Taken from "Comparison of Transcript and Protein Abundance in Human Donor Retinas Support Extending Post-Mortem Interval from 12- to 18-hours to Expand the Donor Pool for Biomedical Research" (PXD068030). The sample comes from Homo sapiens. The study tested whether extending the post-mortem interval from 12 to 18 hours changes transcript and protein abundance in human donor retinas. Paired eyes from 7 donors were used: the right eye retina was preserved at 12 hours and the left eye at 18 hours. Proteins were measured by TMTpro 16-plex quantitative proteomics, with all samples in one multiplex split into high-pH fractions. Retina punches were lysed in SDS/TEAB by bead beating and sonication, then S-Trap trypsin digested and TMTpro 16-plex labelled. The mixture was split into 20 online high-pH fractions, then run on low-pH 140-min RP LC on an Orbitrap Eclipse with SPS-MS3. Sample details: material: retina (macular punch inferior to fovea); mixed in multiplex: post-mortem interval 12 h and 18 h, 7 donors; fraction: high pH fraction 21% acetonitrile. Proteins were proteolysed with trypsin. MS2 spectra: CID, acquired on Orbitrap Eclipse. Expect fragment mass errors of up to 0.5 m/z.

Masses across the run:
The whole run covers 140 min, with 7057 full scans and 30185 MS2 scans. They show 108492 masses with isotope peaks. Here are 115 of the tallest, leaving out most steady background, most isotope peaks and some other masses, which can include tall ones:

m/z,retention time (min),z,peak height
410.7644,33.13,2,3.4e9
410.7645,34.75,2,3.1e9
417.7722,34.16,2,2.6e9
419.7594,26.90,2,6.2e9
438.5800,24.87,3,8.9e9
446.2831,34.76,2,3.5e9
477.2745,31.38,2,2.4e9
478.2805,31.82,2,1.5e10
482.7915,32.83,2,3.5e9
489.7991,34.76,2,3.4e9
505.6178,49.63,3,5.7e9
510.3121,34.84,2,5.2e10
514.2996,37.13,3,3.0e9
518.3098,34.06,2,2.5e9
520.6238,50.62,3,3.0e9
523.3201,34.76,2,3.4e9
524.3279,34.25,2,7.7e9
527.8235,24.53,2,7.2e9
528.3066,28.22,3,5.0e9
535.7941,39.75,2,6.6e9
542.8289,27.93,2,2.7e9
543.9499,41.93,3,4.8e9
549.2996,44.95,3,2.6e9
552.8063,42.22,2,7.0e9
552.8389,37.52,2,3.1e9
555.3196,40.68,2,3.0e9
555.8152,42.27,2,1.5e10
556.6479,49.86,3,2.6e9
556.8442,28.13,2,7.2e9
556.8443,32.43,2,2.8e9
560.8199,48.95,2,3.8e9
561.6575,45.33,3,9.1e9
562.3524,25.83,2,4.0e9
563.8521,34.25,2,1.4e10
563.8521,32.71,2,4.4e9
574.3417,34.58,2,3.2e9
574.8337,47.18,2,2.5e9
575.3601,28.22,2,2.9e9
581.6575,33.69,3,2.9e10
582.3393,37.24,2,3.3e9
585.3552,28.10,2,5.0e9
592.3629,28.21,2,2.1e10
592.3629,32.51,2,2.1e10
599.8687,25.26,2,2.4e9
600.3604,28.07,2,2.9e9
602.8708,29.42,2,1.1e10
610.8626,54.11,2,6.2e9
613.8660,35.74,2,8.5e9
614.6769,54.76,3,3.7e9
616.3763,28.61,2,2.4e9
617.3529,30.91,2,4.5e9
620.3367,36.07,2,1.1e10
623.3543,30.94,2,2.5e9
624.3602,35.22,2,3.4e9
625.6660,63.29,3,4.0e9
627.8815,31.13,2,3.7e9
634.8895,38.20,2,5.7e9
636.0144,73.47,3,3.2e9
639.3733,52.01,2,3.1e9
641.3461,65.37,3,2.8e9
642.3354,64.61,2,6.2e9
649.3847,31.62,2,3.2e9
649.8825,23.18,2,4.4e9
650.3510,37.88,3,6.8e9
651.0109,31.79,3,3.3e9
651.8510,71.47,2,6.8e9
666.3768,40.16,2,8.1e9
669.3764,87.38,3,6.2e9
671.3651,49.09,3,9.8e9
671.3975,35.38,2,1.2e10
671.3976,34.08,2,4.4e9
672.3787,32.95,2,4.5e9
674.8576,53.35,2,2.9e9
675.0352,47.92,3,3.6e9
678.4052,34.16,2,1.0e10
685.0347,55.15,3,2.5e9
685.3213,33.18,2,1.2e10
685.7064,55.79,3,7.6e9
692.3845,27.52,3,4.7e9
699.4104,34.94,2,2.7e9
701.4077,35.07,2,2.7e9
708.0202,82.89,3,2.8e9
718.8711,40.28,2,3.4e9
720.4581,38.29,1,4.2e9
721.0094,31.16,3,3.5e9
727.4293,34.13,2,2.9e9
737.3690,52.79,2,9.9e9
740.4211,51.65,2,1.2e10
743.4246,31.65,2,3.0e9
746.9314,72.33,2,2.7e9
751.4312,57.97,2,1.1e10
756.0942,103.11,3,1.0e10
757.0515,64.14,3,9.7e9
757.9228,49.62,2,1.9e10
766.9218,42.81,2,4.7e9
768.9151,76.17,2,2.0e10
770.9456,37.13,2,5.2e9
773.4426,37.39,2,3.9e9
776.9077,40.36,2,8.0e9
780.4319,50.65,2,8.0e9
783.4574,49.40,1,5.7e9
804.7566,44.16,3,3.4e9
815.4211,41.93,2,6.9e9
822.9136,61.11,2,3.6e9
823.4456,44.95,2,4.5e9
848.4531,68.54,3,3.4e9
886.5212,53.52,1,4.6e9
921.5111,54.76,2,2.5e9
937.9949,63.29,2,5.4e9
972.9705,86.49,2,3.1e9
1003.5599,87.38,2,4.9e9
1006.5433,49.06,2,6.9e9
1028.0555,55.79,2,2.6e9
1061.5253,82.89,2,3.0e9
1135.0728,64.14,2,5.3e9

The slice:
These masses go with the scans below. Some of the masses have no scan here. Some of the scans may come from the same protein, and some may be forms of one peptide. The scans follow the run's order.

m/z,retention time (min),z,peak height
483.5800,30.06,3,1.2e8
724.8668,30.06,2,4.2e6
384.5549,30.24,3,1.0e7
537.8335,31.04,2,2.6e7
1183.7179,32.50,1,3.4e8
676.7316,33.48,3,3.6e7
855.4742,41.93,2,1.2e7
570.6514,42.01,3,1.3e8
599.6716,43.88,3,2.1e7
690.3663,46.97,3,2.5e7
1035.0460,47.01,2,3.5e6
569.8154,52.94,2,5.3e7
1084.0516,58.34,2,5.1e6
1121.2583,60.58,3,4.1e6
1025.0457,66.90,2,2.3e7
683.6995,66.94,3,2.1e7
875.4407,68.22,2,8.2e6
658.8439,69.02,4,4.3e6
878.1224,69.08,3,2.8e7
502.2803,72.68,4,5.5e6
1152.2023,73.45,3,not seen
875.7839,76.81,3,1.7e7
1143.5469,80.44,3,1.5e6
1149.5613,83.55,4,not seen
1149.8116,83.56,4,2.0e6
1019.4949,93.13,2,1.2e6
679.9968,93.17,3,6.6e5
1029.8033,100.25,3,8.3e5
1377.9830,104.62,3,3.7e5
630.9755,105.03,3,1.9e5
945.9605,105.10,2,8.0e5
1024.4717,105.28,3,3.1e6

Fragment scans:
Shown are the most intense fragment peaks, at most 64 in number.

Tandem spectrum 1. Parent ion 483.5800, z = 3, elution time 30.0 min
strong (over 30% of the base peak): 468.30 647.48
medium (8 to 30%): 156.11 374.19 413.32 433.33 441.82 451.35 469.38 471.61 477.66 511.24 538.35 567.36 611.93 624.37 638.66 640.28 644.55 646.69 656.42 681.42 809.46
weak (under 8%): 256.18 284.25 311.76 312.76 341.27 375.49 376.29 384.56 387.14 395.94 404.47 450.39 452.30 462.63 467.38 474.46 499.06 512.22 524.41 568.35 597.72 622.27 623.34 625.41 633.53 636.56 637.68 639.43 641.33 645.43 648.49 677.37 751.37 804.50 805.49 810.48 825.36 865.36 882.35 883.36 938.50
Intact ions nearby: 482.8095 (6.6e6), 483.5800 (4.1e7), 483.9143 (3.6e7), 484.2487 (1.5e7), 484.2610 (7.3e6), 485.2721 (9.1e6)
Match: [+304.2071]-YVGGQEHFAH
Probability correct: 99%
Not ruled out: nothing close
Source protein: Alpha-1-acid glycoprotein 1 (ORM1, P02763)
Annotation: y1 156.11, y3 374.19, y7++ 413.32, y8++ 441.82, b1 468.30, b1 iso1 469.38, precursor-H2O+++ 477.66, y4 511.24, y4 iso1 512.22, b7++ 538.35, b2 567.36, b2 iso1 568.35, b8++ 611.93, y5-H2O 622.27, y5-H2O iso1 623.34, b3 624.37, b3 iso1 625.41, y5 640.28, y5 iso1 641.33, b9++ 647.48, b4 681.42, y6-NH3 751.37, b5 809.46, b5 iso1 810.48, y7 825.36, y8 882.35, y8 iso1 883.36, b6 938.50

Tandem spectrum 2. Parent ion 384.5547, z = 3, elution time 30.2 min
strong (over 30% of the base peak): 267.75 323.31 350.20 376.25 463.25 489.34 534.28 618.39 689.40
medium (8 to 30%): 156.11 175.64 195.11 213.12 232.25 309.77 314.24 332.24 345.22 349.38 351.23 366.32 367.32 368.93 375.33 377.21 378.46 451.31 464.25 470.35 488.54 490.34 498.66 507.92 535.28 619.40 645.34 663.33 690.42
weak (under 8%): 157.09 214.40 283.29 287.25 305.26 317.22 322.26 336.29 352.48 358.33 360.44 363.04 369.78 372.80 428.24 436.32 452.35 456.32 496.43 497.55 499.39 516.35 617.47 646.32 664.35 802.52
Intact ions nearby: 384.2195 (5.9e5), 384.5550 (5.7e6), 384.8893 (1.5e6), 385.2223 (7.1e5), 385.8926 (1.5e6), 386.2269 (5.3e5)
Match: [+304.2071]-AIEALHGH
Probability correct: 99%
Not ruled out: nothing close
Source protein: RNA-binding protein 14 (RBM14, Q96PK6)
Annotation: y1 156.11, y3++ 175.64, y2-H2O 195.11, y2 213.12, y4++ 232.25, y5++ 267.75, y6-H2O++ 323.31, y6++ or y3-H2O 332.24, b4-H2O++ 336.29, b4++ 345.22, y3 350.20, y3 iso1 351.23, b1 376.25, b1 iso1 377.21, y4 463.25, y4 iso1 464.25, b6++ 470.35, b2 489.34, b2 iso1 490.34, b7++ 498.66, y5 534.28, y5 iso1 535.28, b3 618.39, b3 iso1 619.40, y6-H2O 645.34, y6-H2O iso1 646.32, y6 663.33, y6 iso1 664.35, b4 689.40, b4 iso1 690.42, b5 802.52

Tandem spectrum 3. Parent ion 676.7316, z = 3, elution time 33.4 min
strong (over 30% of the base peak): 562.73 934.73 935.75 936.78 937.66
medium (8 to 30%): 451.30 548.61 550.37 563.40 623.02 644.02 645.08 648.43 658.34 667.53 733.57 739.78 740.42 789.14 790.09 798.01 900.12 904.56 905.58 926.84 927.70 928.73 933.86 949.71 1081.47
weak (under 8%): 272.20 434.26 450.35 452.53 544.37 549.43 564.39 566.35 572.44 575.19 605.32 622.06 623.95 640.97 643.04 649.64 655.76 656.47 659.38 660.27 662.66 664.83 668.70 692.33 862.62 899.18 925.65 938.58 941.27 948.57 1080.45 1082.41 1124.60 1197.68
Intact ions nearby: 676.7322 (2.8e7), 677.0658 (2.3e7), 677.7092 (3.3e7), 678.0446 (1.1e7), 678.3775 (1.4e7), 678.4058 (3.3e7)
Match: [+304.2071]-EEEK[+304.2071]PQEVK[+304.2071]
Probability correct: 99%
Not ruled out: nothing close
Source protein: Neurofilament heavy polypeptide (NEFH, P12036)
Annotation: y1 451.30, y2 550.37, b4++ 562.73, b3 692.33, y7++ 733.57, b7++ 739.78, y8-H2O++ or b8++ 789.14, y8++ 798.01, y5 904.56, y5 iso1 905.58, b4 1124.60

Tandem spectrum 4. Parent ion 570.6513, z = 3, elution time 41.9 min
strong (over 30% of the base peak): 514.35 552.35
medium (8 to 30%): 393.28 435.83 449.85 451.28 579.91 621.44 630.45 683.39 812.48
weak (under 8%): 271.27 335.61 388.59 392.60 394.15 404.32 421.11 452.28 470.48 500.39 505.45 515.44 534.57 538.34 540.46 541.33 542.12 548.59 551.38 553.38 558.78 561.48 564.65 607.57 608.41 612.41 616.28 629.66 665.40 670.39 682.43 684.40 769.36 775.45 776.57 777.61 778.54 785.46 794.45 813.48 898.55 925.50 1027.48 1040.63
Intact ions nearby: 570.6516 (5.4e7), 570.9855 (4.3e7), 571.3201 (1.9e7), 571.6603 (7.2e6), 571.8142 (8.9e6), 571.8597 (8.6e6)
Match: [+304.2071]-VHEDIEMTK[+304.2071]
Probability correct: 99%
Not ruled out: nothing close
Source protein: Excitatory amino acid transporter 2 (SLC1A2, P43004)
Annotation: b3++ 335.61, b4++ 393.28, b5++ 449.85, y1 451.28, y1 iso1 452.28, b6-H2O++ 505.45, b6++ 514.35, b2 541.33, y2 552.35, y2 iso1 553.38, precursor-H2O+++ 564.65, b7++ 579.91, b8-H2O++ 621.44, b8++ 630.45, y3-H2O 665.40, y3 683.39, y3 iso1 684.40, b4 785.46, y4-H2O 794.45, y4 812.48, y4 iso1 813.48, b5 898.55, y5 925.50, b6 1027.48

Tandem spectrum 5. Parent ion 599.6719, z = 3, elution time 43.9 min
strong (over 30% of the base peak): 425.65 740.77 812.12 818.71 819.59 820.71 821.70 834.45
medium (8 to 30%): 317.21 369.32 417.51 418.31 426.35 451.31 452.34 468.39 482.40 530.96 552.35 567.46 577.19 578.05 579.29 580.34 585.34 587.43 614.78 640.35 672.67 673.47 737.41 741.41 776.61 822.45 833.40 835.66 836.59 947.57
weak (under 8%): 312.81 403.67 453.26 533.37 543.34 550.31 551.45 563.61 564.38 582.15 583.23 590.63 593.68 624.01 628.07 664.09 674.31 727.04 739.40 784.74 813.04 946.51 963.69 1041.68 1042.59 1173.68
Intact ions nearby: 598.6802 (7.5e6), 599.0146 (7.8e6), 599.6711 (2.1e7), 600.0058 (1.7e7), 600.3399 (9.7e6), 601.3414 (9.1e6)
Match: [+304.2071]-YRPELPPPPEAAR
Probability correct: 99%
Not ruled out: nothing close
Source protein: Ankyrin repeat domain-containing protein 33B (ANKRD33B, A6NCL7)
Annotation: y3 317.21, y7++ 369.32, b4++ 425.65, b1 468.39, b5++ 482.40, b6++ 530.96, y5 543.34, b7++ 579.29, y11++ 587.43, b8++ 628.07, y6 640.35, y7 737.41, b10++ 740.77, b11++ 776.61, b12++ 812.12, a4 822.45, b4-NH3 833.40, y8 834.45, b5-NH3 946.51, y9 947.57, b5 963.69, b6-H2O 1042.59, y11 1173.68

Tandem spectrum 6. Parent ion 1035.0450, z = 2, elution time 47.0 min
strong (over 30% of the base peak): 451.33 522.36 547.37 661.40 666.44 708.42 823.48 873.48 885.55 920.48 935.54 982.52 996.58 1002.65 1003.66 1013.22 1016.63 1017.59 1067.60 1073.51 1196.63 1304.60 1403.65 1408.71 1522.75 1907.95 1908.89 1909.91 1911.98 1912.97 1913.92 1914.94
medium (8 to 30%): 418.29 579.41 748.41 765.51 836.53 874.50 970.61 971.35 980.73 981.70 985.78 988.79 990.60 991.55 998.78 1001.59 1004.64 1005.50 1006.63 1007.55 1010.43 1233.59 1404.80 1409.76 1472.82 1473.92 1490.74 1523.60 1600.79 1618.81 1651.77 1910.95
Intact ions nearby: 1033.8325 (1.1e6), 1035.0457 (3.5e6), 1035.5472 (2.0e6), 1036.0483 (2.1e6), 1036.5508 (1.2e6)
Match: [+304.2071]-LENPDEAC[+57.0215]AVSQK[+304.2071]
Probability correct: 99%
Not ruled out: nothing close
Source protein: E3 ubiquitin-protein ligase UBR4 (UBR4, Q5T4S7)
Annotation: b1 418.29, y1 451.33, b2 547.37, y2 579.41, b3 661.40, y3 666.44, y4-NH3 748.41, y4 765.51, y5 836.53, b5 873.48, b5 iso1 874.50, y6 996.58, b6 1002.65, b6 iso1 1003.66, y7 1067.60, b7 1073.51, y8 1196.63, b8 1233.59, b9 1304.60, b10 1403.65, b10 iso1 1404.80, y10 1408.71, y10 iso1 1409.76, b11-H2O 1472.82, b11 1490.74, y11 1522.75, y11 iso1 1523.60, b12-H2O 1600.79, b12 1618.81, y12 1651.77

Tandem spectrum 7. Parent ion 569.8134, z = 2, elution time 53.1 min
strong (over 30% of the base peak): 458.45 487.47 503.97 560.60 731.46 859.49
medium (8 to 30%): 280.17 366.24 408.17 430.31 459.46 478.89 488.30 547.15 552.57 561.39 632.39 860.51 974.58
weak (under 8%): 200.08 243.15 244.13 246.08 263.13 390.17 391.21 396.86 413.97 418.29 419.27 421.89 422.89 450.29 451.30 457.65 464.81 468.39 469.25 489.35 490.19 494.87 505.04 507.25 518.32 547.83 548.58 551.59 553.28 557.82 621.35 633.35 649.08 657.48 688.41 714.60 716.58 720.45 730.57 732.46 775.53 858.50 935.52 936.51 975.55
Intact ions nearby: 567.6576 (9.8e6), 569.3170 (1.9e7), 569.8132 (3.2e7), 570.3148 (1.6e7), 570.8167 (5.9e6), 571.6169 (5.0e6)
Match: [+304.2071]-NVNVQNF
Probability correct: 99%
Not ruled out: nothing close
Source protein: Alpha-actinin-4 (ACTN4, O43707) (or a close relative)
Annotation: y2-NH3 263.13, y2 280.17, y3-H2O 390.17, y3 408.17, y4 507.25, b2 518.32, precursor-H2O++ 560.60, y5 621.35, b3 632.39, b3 iso1 633.35, y6 720.45, b4 731.46, b4 iso1 732.46, b5 859.49, b5 iso1 860.51

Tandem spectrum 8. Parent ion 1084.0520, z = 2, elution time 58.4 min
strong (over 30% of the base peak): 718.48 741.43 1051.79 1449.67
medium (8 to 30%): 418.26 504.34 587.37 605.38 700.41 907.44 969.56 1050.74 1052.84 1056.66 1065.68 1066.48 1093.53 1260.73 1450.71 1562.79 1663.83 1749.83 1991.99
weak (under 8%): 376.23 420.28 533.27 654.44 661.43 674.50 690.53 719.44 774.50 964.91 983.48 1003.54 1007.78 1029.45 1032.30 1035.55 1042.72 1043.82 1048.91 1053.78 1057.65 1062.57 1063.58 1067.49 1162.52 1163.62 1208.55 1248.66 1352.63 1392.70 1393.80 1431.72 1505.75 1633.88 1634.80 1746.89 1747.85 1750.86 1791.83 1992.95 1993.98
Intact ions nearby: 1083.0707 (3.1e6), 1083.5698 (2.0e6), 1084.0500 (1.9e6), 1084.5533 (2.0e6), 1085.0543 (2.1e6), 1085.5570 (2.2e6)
Match: [+304.2071]-AQTLPGSDSVSTWDGSVR
Probability correct: 99%
Not ruled out: nothing close
Source protein: Collagen alpha-1(XVIII) chain (COL18A1, P39060)
Annotation: b1 376.23, y4 418.26, b2 504.34, y5 533.27, b3-H2O 587.37, b3 605.38, a4 690.53, b4-H2O 700.41, b4 718.48, y8 907.44, b8-H2O 1056.66, y10 1093.53, y11 1208.55, b10 1260.73, y13 1352.63, y14 1449.67, y14 iso1 1450.71, y15 1562.79, y16 1663.83, b14 1749.83, b14 iso1 1750.86, y17 1791.83

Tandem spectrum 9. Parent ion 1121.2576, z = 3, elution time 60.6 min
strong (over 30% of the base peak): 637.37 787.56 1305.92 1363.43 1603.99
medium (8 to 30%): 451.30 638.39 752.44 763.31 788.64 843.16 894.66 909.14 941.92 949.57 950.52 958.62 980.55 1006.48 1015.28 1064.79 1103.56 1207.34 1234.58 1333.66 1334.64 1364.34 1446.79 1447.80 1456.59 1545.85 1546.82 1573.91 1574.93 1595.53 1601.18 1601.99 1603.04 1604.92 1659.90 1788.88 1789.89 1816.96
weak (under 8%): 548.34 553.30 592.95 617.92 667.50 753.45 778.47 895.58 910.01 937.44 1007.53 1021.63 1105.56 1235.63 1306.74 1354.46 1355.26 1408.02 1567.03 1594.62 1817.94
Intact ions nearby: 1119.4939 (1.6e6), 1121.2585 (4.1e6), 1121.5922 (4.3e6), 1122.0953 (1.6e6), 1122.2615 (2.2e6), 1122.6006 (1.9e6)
Match: [+304.2071]-NETGGGEGVEVLVNEPYEK[+304.2071]DGEK[+304.2071]
Probability correct: 99%
Not ruled out: nothing close
Source protein: Phosphatidylinositol transfer protein alpha isoform (PITPNA, Q00169)
Annotation: y1 451.30, b2 548.34, b9++ 553.30, y5++ 592.95, b10++ 617.92, y3 637.37, y3 iso1 638.39, b11++ 667.50, y4 752.44, y4 iso1 753.45, b5 763.31, y8++ 787.56, y10++ 909.14, b7 or y11-H2O++ 949.57, y11++ 958.62, b8 1006.48, b8 iso1 1007.53, y12++ 1015.28, y13++ 1064.79, b9 1105.56, y16++ 1207.34, b10 1234.58, b10 iso1 1235.63, b19++ 1305.92, b11 1333.66, b11 iso1 1334.64, b20++ 1363.43, y21++ 1408.02, b12 1446.79, b12 iso1 1447.80, b22++ 1456.59, b13 1545.85, b13 iso1 1546.82, y8 1573.91, y8 iso1 1574.93, b14 1659.90, b15 1788.88, b15 iso1 1789.89, y10 1816.96, y10 iso1 1817.94

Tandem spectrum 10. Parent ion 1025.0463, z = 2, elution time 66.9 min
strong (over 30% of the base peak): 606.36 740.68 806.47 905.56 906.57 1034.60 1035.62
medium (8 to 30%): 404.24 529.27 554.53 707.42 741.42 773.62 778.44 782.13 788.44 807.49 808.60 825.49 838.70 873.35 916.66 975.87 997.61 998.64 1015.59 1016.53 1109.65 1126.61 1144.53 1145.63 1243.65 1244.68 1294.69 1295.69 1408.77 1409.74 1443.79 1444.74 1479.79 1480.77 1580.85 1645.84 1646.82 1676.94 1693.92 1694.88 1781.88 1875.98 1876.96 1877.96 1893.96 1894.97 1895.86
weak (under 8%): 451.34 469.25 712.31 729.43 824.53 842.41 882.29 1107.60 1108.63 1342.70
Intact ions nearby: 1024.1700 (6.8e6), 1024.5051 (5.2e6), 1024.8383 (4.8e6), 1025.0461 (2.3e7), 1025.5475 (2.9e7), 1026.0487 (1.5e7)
Match: [+304.2071]-VSDTVVEPYNATLSIH
Probability correct: 99%
Not ruled out: nothing close
Source protein: Tubulin beta-3 chain (TUBB3, Q13509)
Annotation: b1 404.24, y4 469.25, b3 606.36, b4 707.42, a5 778.44, b5-H2O 788.44, b5 806.47, b5 iso1 807.49, b6 905.56, b6 iso1 906.57, y9-H2O 997.61, y9 1015.59, b7 1034.60, b7 iso1 1035.62, y10-H2O 1126.61, y10 1144.53, y10 iso1 1145.63, y11 1243.65, y11 iso1 1244.68, b9 1294.69, b9 iso1 1295.69, y12 1342.70, b10 1408.77, y13 1443.79, y13 iso1 1444.74, b11 1479.79, b11 iso1 1480.77, b12 1580.85, y15 1645.84, b13-NH3 1676.94, b13 1693.92, b13 iso1 1694.88, b15-H2O 1875.98, b15 1893.96, b15 iso1 1894.97

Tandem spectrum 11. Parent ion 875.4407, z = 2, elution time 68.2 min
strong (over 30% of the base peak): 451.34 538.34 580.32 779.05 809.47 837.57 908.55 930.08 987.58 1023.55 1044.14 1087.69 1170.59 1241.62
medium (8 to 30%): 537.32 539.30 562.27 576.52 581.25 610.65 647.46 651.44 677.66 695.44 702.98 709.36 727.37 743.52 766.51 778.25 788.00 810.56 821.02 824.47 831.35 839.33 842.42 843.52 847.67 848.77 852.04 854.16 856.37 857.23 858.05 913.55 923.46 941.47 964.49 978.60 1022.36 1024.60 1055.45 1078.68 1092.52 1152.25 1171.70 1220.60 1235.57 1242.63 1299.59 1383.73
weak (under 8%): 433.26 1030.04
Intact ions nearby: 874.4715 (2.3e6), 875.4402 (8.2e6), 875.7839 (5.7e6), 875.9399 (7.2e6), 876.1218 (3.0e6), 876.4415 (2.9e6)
Match: TYMLAFDVNDEK[+304.2071]
Probability correct: 99%
Not ruled out: nothing close
Source protein: Alpha-1-acid glycoprotein 1 (ORM1, P02763)
Annotation: y1-H2O 433.26, y1 451.34, b5-H2O 562.27, b5 or y2 580.32, y3 695.44, b6-H2O 709.36, b6 727.37, y10++ 743.52, y4 809.47, y4 iso1 810.56, b7-H2O 824.47, b7 842.42, y5 908.55, b8-H2O 923.46, b8 941.47, y6 1023.55, y6 iso1 1024.60, b9 1055.45, y7 1170.59, y7 iso1 1171.70, y8 1241.62, y8 iso1 1242.63, b11 1299.59

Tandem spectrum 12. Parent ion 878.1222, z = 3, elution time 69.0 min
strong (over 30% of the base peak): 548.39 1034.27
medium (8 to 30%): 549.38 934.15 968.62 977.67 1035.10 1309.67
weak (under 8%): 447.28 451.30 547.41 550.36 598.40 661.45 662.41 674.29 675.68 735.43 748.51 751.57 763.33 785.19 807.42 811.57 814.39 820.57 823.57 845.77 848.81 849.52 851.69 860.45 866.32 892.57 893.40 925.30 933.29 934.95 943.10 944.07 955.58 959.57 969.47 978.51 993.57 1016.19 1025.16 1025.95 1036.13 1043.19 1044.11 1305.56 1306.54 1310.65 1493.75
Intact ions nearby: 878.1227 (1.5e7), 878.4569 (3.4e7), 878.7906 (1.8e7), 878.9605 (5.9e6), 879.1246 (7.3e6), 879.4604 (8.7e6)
Match: [+304.2071]-EELMSSDLEETAGSTSIPK[+304.2071]
Probability correct: 99%
Not ruled out: nothing close
Source protein: Nucleolar protein 56 (NOP56, O00567)
Annotation: y1 451.30, y2 548.39, y2 iso1 549.38, y3 661.45, y3 iso1 662.41, y4 748.51, b4 807.42, b12-H2O++ 811.57, b13++ 848.81, y5 849.52, b14++ 892.57, b15-H2O++ 934.15, b15++ 943.10, b16-H2O++ 977.67, b17-H2O++ 1034.27, b17++ 1043.19

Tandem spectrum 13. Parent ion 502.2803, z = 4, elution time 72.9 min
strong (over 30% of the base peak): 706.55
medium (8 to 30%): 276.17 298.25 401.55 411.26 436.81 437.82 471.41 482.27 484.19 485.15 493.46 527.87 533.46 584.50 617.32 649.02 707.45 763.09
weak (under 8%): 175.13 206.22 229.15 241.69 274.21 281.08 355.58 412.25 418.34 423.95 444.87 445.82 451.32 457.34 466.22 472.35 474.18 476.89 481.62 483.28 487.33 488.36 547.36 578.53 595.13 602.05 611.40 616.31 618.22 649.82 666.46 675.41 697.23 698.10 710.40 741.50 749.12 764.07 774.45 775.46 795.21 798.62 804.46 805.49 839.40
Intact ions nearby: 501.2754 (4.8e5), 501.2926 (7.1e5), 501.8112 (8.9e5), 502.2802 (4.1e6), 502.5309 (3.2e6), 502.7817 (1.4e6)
Match: [+304.2071]-LEQEHLLEDIAHVR
Probability correct: 99%
Not ruled out: nothing close
Source protein: Neurofilament heavy polypeptide (NEFH, P12036)
Annotation: y1 175.13, y2 274.21, y5++ 298.25, y3 411.26, y3 iso1 412.25, b1 418.34, b5++ 471.41, y8++ 476.89, y4 482.27, y4 iso1 483.28, b6++ 527.87, y9++ 533.46, b2 547.36, b7++ 584.50, y10++ 602.05, b8++ 649.02, y11++ 666.46, b3 675.41, b9++ 706.55, y6 710.40, b10++ 763.09, b4 804.46, b4 iso1 805.49, y7 839.40

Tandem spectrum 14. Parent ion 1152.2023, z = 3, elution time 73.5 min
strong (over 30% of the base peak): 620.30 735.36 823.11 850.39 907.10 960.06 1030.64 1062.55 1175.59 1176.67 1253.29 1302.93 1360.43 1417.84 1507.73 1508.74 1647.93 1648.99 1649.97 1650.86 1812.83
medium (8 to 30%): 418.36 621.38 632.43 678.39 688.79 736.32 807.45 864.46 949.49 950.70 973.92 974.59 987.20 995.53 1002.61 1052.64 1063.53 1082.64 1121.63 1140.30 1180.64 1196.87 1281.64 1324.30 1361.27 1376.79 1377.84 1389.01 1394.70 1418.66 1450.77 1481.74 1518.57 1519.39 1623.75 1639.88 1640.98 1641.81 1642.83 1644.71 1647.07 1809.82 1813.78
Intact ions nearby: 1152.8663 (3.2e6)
Match: [+304.2071]-IMEEGMGQTISC[+57.0215]PAHGC[+57.0215]DILVDDNTVMR isolated at M+1
Probability correct: 99%
Not ruled out: nothing close
Source protein: E3 ubiquitin-protein ligase ARIH1 (ARIH1, Q9Y4X5)
Annotation: b1 418.36, y5 620.30, y5 iso1 621.38, b3 678.39, y6 735.36, y6 iso1 736.32, b4 807.45, y14++ 823.11, y7 850.39, b5 864.46, y16++ 907.10, y8 949.49, b15++ 973.92, y17++ 987.20, b6 995.53, b16++ 1002.61, y18++ 1030.64, b7 1052.64, y9 1062.55, y9 iso1 1063.53, b17++ 1082.64, b18++ 1140.30, y10 1175.59, y10 iso1 1176.67, b8 1180.64, b19++ 1196.87, b20++ 1253.29, b9 1281.64, b21++ 1302.93, y24++ 1324.30, b22++ 1360.43, b10-H2O 1376.79, b10-H2O iso1 1377.84, y25++ 1389.01, b10 1394.70, b23++ 1417.84, y12 1450.77, b11 1481.74, y13 1507.73, y13 iso1 1508.74, y27++ 1518.57, b12-H2O 1623.75, y14 1644.71, b14 1809.82, y16 1812.83, y16 iso1 1813.78

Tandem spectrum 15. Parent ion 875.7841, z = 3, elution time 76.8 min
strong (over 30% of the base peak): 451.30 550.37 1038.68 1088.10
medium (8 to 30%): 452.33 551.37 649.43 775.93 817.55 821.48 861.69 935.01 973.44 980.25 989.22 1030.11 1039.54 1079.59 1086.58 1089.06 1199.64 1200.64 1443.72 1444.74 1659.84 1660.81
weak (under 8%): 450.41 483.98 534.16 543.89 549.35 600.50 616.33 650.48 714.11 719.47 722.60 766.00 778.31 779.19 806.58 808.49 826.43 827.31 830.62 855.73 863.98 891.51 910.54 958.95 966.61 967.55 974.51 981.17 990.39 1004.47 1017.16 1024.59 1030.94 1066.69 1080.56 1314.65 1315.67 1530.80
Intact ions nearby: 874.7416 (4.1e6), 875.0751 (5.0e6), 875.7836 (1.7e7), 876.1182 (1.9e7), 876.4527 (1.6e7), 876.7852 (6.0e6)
Match: [+304.2071]-YQDDFLLDESEC[+57.0215]R[+0.9840]VVK[+304.2071]
Probability correct: 90%
Not ruled out: nothing close
Source protein: Serine/threonine-protein kinase DCLK1 (DCLK1, O15075)
Annotation: y1 451.30, y1 iso1 452.33, y5++ 483.98, y2 550.37, y2 iso1 551.37, y3 649.43, y3 iso1 650.48, b10++ 766.00, y4 806.58, b11-H2O++ 821.48, b4 826.43, b11++ 830.62, y12-H2O++ 891.51, b12++ 910.54, y5 966.61, y5 iso1 967.55, b5 973.44, b5 iso1 974.51, b13-H2O++ or b13-NH3++ 980.25, b13++ 989.22, b14++ 1038.68, b6 1086.58, b15++ 1088.10, b7 1199.64, b7 iso1 1200.64, b8 1314.65, b8 iso1 1315.67, b9 1443.72, b9 iso1 1444.74, b10 1530.80, b11 1659.84, b11 iso1 1660.81

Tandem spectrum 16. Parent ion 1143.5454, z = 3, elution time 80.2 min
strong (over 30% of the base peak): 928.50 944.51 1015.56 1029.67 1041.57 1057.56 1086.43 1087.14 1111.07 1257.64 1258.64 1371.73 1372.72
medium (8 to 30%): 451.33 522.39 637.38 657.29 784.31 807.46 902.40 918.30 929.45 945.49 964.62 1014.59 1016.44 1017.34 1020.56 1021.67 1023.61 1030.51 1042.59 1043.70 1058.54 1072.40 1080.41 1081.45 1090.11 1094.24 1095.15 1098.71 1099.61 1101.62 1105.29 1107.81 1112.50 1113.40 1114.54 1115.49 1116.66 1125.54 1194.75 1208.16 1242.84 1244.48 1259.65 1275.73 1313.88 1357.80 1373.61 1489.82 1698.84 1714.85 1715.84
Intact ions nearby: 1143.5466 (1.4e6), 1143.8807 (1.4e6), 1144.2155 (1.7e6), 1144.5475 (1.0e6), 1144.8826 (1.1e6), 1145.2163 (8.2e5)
Match: [+304.2071]-YDATM[+15.9949]IEINPMVEDSDGAVLC[+57.0215]M[+15.9949]DAK[+304.2071]
Probability correct: 85%
Not ruled out: nothing close
Source protein: Succinate--CoA ligase [ADP-forming] subunit beta, mitochondrial (SUCLA2, Q9P2R7)
Annotation: y1 451.33, y2 522.39, y3 637.38, y4 784.31, b5 902.40, y5 944.51, y5 iso1 945.49, b6 or b15++ 1015.56, y16-H2O++ 1020.56, y16++ 1029.67, y6 1057.56, y6 iso1 1058.54, y17++ 1086.43, b17++ 1101.62, b8 1257.64, b8 iso1 1258.64, b9 1371.73, b9 iso1 1372.72, b24++ 1489.82, b12 1698.84

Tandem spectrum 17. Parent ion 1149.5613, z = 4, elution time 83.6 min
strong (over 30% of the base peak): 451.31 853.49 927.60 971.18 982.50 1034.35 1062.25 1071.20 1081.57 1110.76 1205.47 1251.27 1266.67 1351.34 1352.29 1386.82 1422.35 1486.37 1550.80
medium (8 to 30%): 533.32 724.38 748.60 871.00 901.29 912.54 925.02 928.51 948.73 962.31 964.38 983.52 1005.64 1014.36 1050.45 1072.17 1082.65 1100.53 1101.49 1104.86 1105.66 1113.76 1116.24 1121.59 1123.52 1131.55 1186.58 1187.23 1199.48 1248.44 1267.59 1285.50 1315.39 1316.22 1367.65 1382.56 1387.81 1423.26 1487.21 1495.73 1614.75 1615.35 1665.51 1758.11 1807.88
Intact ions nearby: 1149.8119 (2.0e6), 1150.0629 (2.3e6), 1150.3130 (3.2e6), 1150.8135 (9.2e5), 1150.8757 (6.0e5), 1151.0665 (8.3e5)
Match: [+304.2071]-LDPQLQLHC[+57.0215]SDEISSLC[+57.0215]AEEAAAQEQTGQVEEC[+57.0215]LK[+304.2071]
Probability correct: 99%
Not ruled out: nothing close
Source protein: Golgi apparatus protein 1 (GLG1, Q92896)
Annotation: y1 451.31, b2 533.32, y3 724.38, y4 853.49, b12++ 871.00, y13++ 912.54, b13++ 927.60, b14++ 971.18, y5 982.50, y5 iso1 983.52, b16++ 1071.20, y6 1081.57, y6 iso1 1082.65, b18++ 1186.58, b19++ 1251.27, y8 1266.67, y8 iso1 1267.59, b21++ 1351.34, y9 1367.65, b22++ 1386.82, b23++ 1422.35, b24++ 1486.37, y10 1495.73, b26++ 1614.75, b27++ 1665.51, b29++ 1758.11

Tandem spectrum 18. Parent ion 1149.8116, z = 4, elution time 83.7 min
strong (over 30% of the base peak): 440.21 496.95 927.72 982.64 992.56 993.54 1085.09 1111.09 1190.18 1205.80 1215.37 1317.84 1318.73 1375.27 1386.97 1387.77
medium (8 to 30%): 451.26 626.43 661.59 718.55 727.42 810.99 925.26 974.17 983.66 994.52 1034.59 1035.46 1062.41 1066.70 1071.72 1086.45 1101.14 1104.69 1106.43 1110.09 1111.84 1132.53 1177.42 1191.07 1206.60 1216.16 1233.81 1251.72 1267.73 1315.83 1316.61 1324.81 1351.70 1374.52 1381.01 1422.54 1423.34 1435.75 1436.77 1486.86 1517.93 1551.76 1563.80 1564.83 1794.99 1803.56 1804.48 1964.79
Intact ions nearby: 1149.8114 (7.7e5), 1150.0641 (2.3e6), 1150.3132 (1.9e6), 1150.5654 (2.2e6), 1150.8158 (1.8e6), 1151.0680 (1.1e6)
Match: [+304.2071]-LDPQLQLHC[+57.0215]SDEISSLC[+57.0215]AEEAAAQEQTGQVEEC[+57.0215]LK[+304.2071] isolated at M+1
Probability correct: 35%
Not ruled out: [+304.2071]-LDPQLQ[+0.9840]LHC[+57.0215]SDEISSLC[+57.0215]AEEAAAQEQTGQVEEC[+57.0215]LK[+304.2071] (confidence 10%); [+304.2071]-LDPQ[+0.9840]LQLHC[+57.0215]SDEISSLC[+57.0215]AEEAAAQEQTGQVEEC[+57.0215]LK[+304.2071] (confidence 10%)
Source protein: Golgi apparatus protein 1 (GLG1, Q92896), if the peptide is right
Annotation under the best match: y1 451.26, b13++ 927.72, y5 982.64, y5 iso1 983.66, b20++ 1315.83, b22++ 1386.97, b23++ 1422.54

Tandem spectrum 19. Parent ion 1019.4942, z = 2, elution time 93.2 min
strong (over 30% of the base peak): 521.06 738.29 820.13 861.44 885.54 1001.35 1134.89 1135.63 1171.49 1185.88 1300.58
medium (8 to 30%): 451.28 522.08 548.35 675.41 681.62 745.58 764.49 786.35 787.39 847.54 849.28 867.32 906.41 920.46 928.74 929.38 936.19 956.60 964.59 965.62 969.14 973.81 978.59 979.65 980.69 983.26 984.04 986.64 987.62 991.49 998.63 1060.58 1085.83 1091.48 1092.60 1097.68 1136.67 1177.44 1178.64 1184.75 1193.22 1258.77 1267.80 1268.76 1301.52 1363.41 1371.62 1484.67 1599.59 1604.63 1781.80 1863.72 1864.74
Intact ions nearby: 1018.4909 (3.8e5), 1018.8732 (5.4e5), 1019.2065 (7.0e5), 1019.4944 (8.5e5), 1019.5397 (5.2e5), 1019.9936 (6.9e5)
Match: [+304.2071]-EQLGEFYEALDC[+47.9847]LR
Probability correct: 85%
Not ruled out: nothing close
Source protein: Alpha-1-acid glycoprotein 1 (ORM1, P02763)
Annotation: b3 675.41, y6 738.29, y7-H2O 849.28, b5 861.44, y7 867.32, b6-NH3 991.49, b7 1171.49, y9 1177.44, b8 1300.58, b8 iso1 1301.52, y11 1363.41, b9 1371.62, b10 1484.67, b11 1599.59, y13 1604.63, b13 1863.72, b13 iso1 1864.74

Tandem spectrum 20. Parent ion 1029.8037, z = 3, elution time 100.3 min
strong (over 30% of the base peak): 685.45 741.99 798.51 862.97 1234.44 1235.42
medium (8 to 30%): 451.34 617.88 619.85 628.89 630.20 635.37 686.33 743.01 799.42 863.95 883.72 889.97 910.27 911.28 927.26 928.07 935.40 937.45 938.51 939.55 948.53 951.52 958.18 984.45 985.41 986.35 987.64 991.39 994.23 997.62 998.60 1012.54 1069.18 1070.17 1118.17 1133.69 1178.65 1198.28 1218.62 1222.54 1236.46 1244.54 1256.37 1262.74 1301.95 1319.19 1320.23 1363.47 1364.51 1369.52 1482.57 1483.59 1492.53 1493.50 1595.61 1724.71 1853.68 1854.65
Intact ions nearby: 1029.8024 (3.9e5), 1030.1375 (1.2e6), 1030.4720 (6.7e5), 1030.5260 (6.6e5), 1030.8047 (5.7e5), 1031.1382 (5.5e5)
Match: [+304.2071]-DWEC[+57.0215]MTELLLEEPVQGEEAM[+15.9949]SDR
Probability correct: 90%
Not ruled out: nothing close
Source protein: Cohesin subunit SA-1 (STAG1, Q8WVM7)
Annotation: y11++ 617.88, b8++ 685.45, b9++ 741.99, b10++ 798.51, b11++ 862.97, y8 910.27, y8 iso1 911.28, b12++ 927.26, b16++ 1118.17, y11 1234.44, y11 iso1 1235.42, b7 1256.37, y12 1363.47, y12 iso1 1364.51, b8 1369.52, b9 1482.57, b9 iso1 1483.59, y13 1492.53, y13 iso1 1493.50, b10 1595.61, b11 1724.71, b12 1853.68, b12 iso1 1854.65

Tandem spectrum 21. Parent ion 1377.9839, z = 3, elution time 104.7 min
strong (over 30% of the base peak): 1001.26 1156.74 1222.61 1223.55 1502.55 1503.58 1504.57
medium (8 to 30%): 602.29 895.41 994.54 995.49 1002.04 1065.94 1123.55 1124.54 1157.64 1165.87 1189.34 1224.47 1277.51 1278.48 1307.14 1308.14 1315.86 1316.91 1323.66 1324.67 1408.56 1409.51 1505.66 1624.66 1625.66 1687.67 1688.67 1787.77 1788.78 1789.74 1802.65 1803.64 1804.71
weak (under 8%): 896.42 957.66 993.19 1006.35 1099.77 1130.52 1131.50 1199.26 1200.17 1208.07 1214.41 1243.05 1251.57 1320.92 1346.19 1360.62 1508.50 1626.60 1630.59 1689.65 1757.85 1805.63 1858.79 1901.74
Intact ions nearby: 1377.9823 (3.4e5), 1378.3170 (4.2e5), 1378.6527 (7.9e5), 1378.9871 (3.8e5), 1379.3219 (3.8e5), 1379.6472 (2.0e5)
Match: [+304.2071]-IYEGQVEVTGDEYNVESIDGQPGAFTC[+47.9847]YLDAGLAR
Probability correct: 35%
Not ruled out: nothing close
Source protein: Large ribosomal subunit protein uL18 (RPL5, P46777), if the peptide is right
Annotation: y6 602.29, b5 895.41, b5 iso1 896.42, b6 994.54, b6 iso1 995.49, b7 1123.55, b7 iso1 1124.54, y10 1130.52, b18-H2O++ 1156.74, b18++ 1165.87, b8 1222.61, b8 iso1 1223.55, b20++ 1251.57, y11 1277.51, y11 iso1 1278.48, b21++ 1315.86, b9 1323.66, b9 iso1 1324.67, y14 1502.55, y14 iso1 1503.58, b12 1624.66, y15 1630.59, y16 1687.67, b13 1787.77, b13 iso1 1788.78, y17 1802.65, y17 iso1 1803.64, b31++ 1858.79, b14 1901.74

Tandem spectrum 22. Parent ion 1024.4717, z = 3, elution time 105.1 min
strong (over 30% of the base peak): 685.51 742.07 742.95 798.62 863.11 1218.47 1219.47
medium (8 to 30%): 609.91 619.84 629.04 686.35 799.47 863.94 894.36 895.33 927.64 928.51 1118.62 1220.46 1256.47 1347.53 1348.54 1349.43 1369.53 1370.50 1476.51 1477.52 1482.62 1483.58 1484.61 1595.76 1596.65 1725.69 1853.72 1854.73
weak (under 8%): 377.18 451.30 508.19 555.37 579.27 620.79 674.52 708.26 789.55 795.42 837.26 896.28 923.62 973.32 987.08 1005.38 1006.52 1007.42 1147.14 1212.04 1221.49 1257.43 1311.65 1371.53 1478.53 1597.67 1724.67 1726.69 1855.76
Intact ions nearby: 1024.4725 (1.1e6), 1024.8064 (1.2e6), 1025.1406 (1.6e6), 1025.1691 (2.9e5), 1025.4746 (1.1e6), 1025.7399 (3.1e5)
Relative to scan 20, the neutral mass is about 16.00 Da lighter. The peaks in common include that scan's b9, b9++, b10, b10++, b11, b11++, b12 and b12++. Shifted by that mass, divided by the ion's charge: scan 20's y8 to 894.36, y11 to 1218.47, y11++ to 609.91, y12 to 1347.53, y13 to 1476.51.
Match: [+304.2071]-DWEC[+57.0215]MTELLLEEPVQGEEAMSDR
Probability correct: 99%
Not ruled out: nothing close
Source protein: Cohesin subunit SA-1 (STAG1, Q8WVM7)
Annotation: y3 377.18, y4 508.19, y5 579.27, y11++ 609.91, y12++ 674.52, b8++ 685.51, y6 708.26, b9++ 742.07, y14++ 795.42, b10++ 798.62, y7 837.26, b11++ 863.11, y8 894.36, b12++ 927.64, y9-NH3 1005.38, y11 1218.47, b7 1256.47, b7 iso1 1257.43, y12 1347.53, b20++ 1348.54, b8 1369.53, y13 1476.51, b9 1482.62, b10 1595.76, b11 1724.67, b12 1853.72, b12 iso1 1854.73

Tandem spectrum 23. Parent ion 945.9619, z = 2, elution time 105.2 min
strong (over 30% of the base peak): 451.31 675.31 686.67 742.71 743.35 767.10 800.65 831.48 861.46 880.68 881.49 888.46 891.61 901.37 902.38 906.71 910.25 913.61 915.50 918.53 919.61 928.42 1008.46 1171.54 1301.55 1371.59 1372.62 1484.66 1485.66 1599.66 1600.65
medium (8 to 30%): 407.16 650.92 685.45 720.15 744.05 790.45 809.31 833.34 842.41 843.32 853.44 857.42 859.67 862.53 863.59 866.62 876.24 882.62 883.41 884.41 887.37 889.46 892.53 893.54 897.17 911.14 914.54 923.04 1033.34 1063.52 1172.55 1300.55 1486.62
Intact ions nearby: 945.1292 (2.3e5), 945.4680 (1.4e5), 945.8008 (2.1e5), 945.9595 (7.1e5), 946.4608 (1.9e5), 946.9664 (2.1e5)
Against scan 19, this peptide measures about 147.06 Da lighter. The peaks in common include scan 19's b3, b5, b7, b8, b9, b10 and b11. Moved by the same mass: scan 19's y7 to 720.15 (y6 here).
Match: [+304.2071]-EQLGEFYEALDC[+57.0215]L
Probability correct: 90%
Not ruled out: nothing close
Source protein: Alpha-1-acid glycoprotein 1 (ORM1, P02763) (or a close relative)
Annotation: y3 407.16, b3 675.31, y6 720.15, a5 833.34, b5 861.46, b5 iso1 862.53, b6 1008.46, b7 1171.54, b7 iso1 1172.55, b8 1300.55, b9 1371.59, b10 1484.66, b11 1599.66, b11 iso1 1600.65

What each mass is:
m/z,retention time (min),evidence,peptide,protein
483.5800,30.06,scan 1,[+304.2071]-YVGGQEHFAH,ORM1
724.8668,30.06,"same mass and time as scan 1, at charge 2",[+304.2071]-YVGGQEHFAH,ORM1
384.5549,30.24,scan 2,[+304.2071]-AIEALHGH,RBM14
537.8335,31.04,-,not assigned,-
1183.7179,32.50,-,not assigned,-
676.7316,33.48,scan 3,[+304.2071]-EEEK[+304.2071]PQEVK[+304.2071],NEFH
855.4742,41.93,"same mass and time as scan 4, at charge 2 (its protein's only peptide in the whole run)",[+304.2071]-VHEDIEMTK[+304.2071],SLC1A2 (rests on one peptide)
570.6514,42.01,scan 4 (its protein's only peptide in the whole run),[+304.2071]-VHEDIEMTK[+304.2071],SLC1A2 (rests on one peptide)
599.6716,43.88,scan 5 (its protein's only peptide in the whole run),[+304.2071]-YRPELPPPPEAAR,ANKRD33B (rests on one peptide)
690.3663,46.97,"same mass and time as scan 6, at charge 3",[+304.2071]-LENPDEAC[+57.0215]AVSQK[+304.2071],UBR4
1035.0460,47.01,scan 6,[+304.2071]-LENPDEAC[+57.0215]AVSQK[+304.2071],UBR4
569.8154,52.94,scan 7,[+304.2071]-NVNVQNF,ACTN4 (or a close relative)
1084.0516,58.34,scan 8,[+304.2071]-AQTLPGSDSVSTWDGSVR,COL18A1
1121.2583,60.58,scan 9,[+304.2071]-NETGGGEGVEVLVNEPYEK[+304.2071]DGEK[+304.2071],PITPNA
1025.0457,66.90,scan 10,[+304.2071]-VSDTVVEPYNATLSIH,TUBB3
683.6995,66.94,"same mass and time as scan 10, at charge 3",[+304.2071]-VSDTVVEPYNATLSIH,TUBB3
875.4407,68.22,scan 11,TYMLAFDVNDEK[+304.2071],ORM1
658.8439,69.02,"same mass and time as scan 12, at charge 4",[+304.2071]-EELMSSDLEETAGSTSIPK[+304.2071],NOP56
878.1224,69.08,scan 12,[+304.2071]-EELMSSDLEETAGSTSIPK[+304.2071],NOP56
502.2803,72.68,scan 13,[+304.2071]-LEQEHLLEDIAHVR,NEFH
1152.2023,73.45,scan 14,[+304.2071]-IMEEGMGQTISC[+57.0215]PAHGC[+57.0215]DILVDDNTVMR isolated at M+1,ARIH1
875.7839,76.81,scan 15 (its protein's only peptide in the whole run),[+304.2071]-YQDDFLLDESEC[+57.0215]R[+0.9840]VVK[+304.2071],DCLK1 (rests on one peptide)
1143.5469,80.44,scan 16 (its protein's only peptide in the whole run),[+304.2071]-YDATM[+15.9949]IEINPMVEDSDGAVLC[+57.0215]M[+15.9949]DAK[+304.2071],SUCLA2 (rests on one peptide)
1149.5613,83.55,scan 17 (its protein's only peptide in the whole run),[+304.2071]-LDPQLQLHC[+57.0215]SDEISSLC[+57.0215]AEEAAAQEQTGQVEEC[+57.0215]LK[+304.2071],GLG1 (rests on one peptide)
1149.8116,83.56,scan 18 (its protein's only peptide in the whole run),[+304.2071]-LDPQLQLHC[+57.0215]SDEISSLC[+57.0215]AEEAAAQEQTGQVEEC[+57.0215]LK[+304.2071] isolated at M+1 (only a guess),"GLG1, if the peptide is right (rests on one peptide)"
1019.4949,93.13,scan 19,[+304.2071]-EQLGEFYEALDC[+47.9847]LR,ORM1
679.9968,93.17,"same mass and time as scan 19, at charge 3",[+304.2071]-EQLGEFYEALDC[+47.9847]LR,ORM1
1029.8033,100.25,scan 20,[+304.2071]-DWEC[+57.0215]MTELLLEEPVQGEEAM[+15.9949]SDR,STAG1
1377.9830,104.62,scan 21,[+304.2071]-IYEGQVEVTGDEYNVESIDGQPGAFTC[+47.9847]YLDAGLAR (only a guess),"RPL5, if the peptide is right"
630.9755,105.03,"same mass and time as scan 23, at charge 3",[+304.2071]-EQLGEFYEALDC[+57.0215]L,ORM1 (or a close relative)
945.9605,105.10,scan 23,[+304.2071]-EQLGEFYEALDC[+57.0215]L,ORM1 (or a close relative)
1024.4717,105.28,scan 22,[+304.2071]-DWEC[+57.0215]MTELLLEEPVQGEEAMSDR,STAG1

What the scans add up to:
- Scans 1, 11, 19 and 23: 4 peptides of Alpha-1-acid glycoprotein 1 (ORM1, P02763). These scans cover residues 109-118, 127-138 and 154-167 of its 201 residues. 1 of the peptides could also come from a close relative.
- Scans 3 and 13: 2 peptides of Neurofilament heavy polypeptide (NEFH, P12036). These scans cover residues 169-182 and 826-834 of its 1020 residues.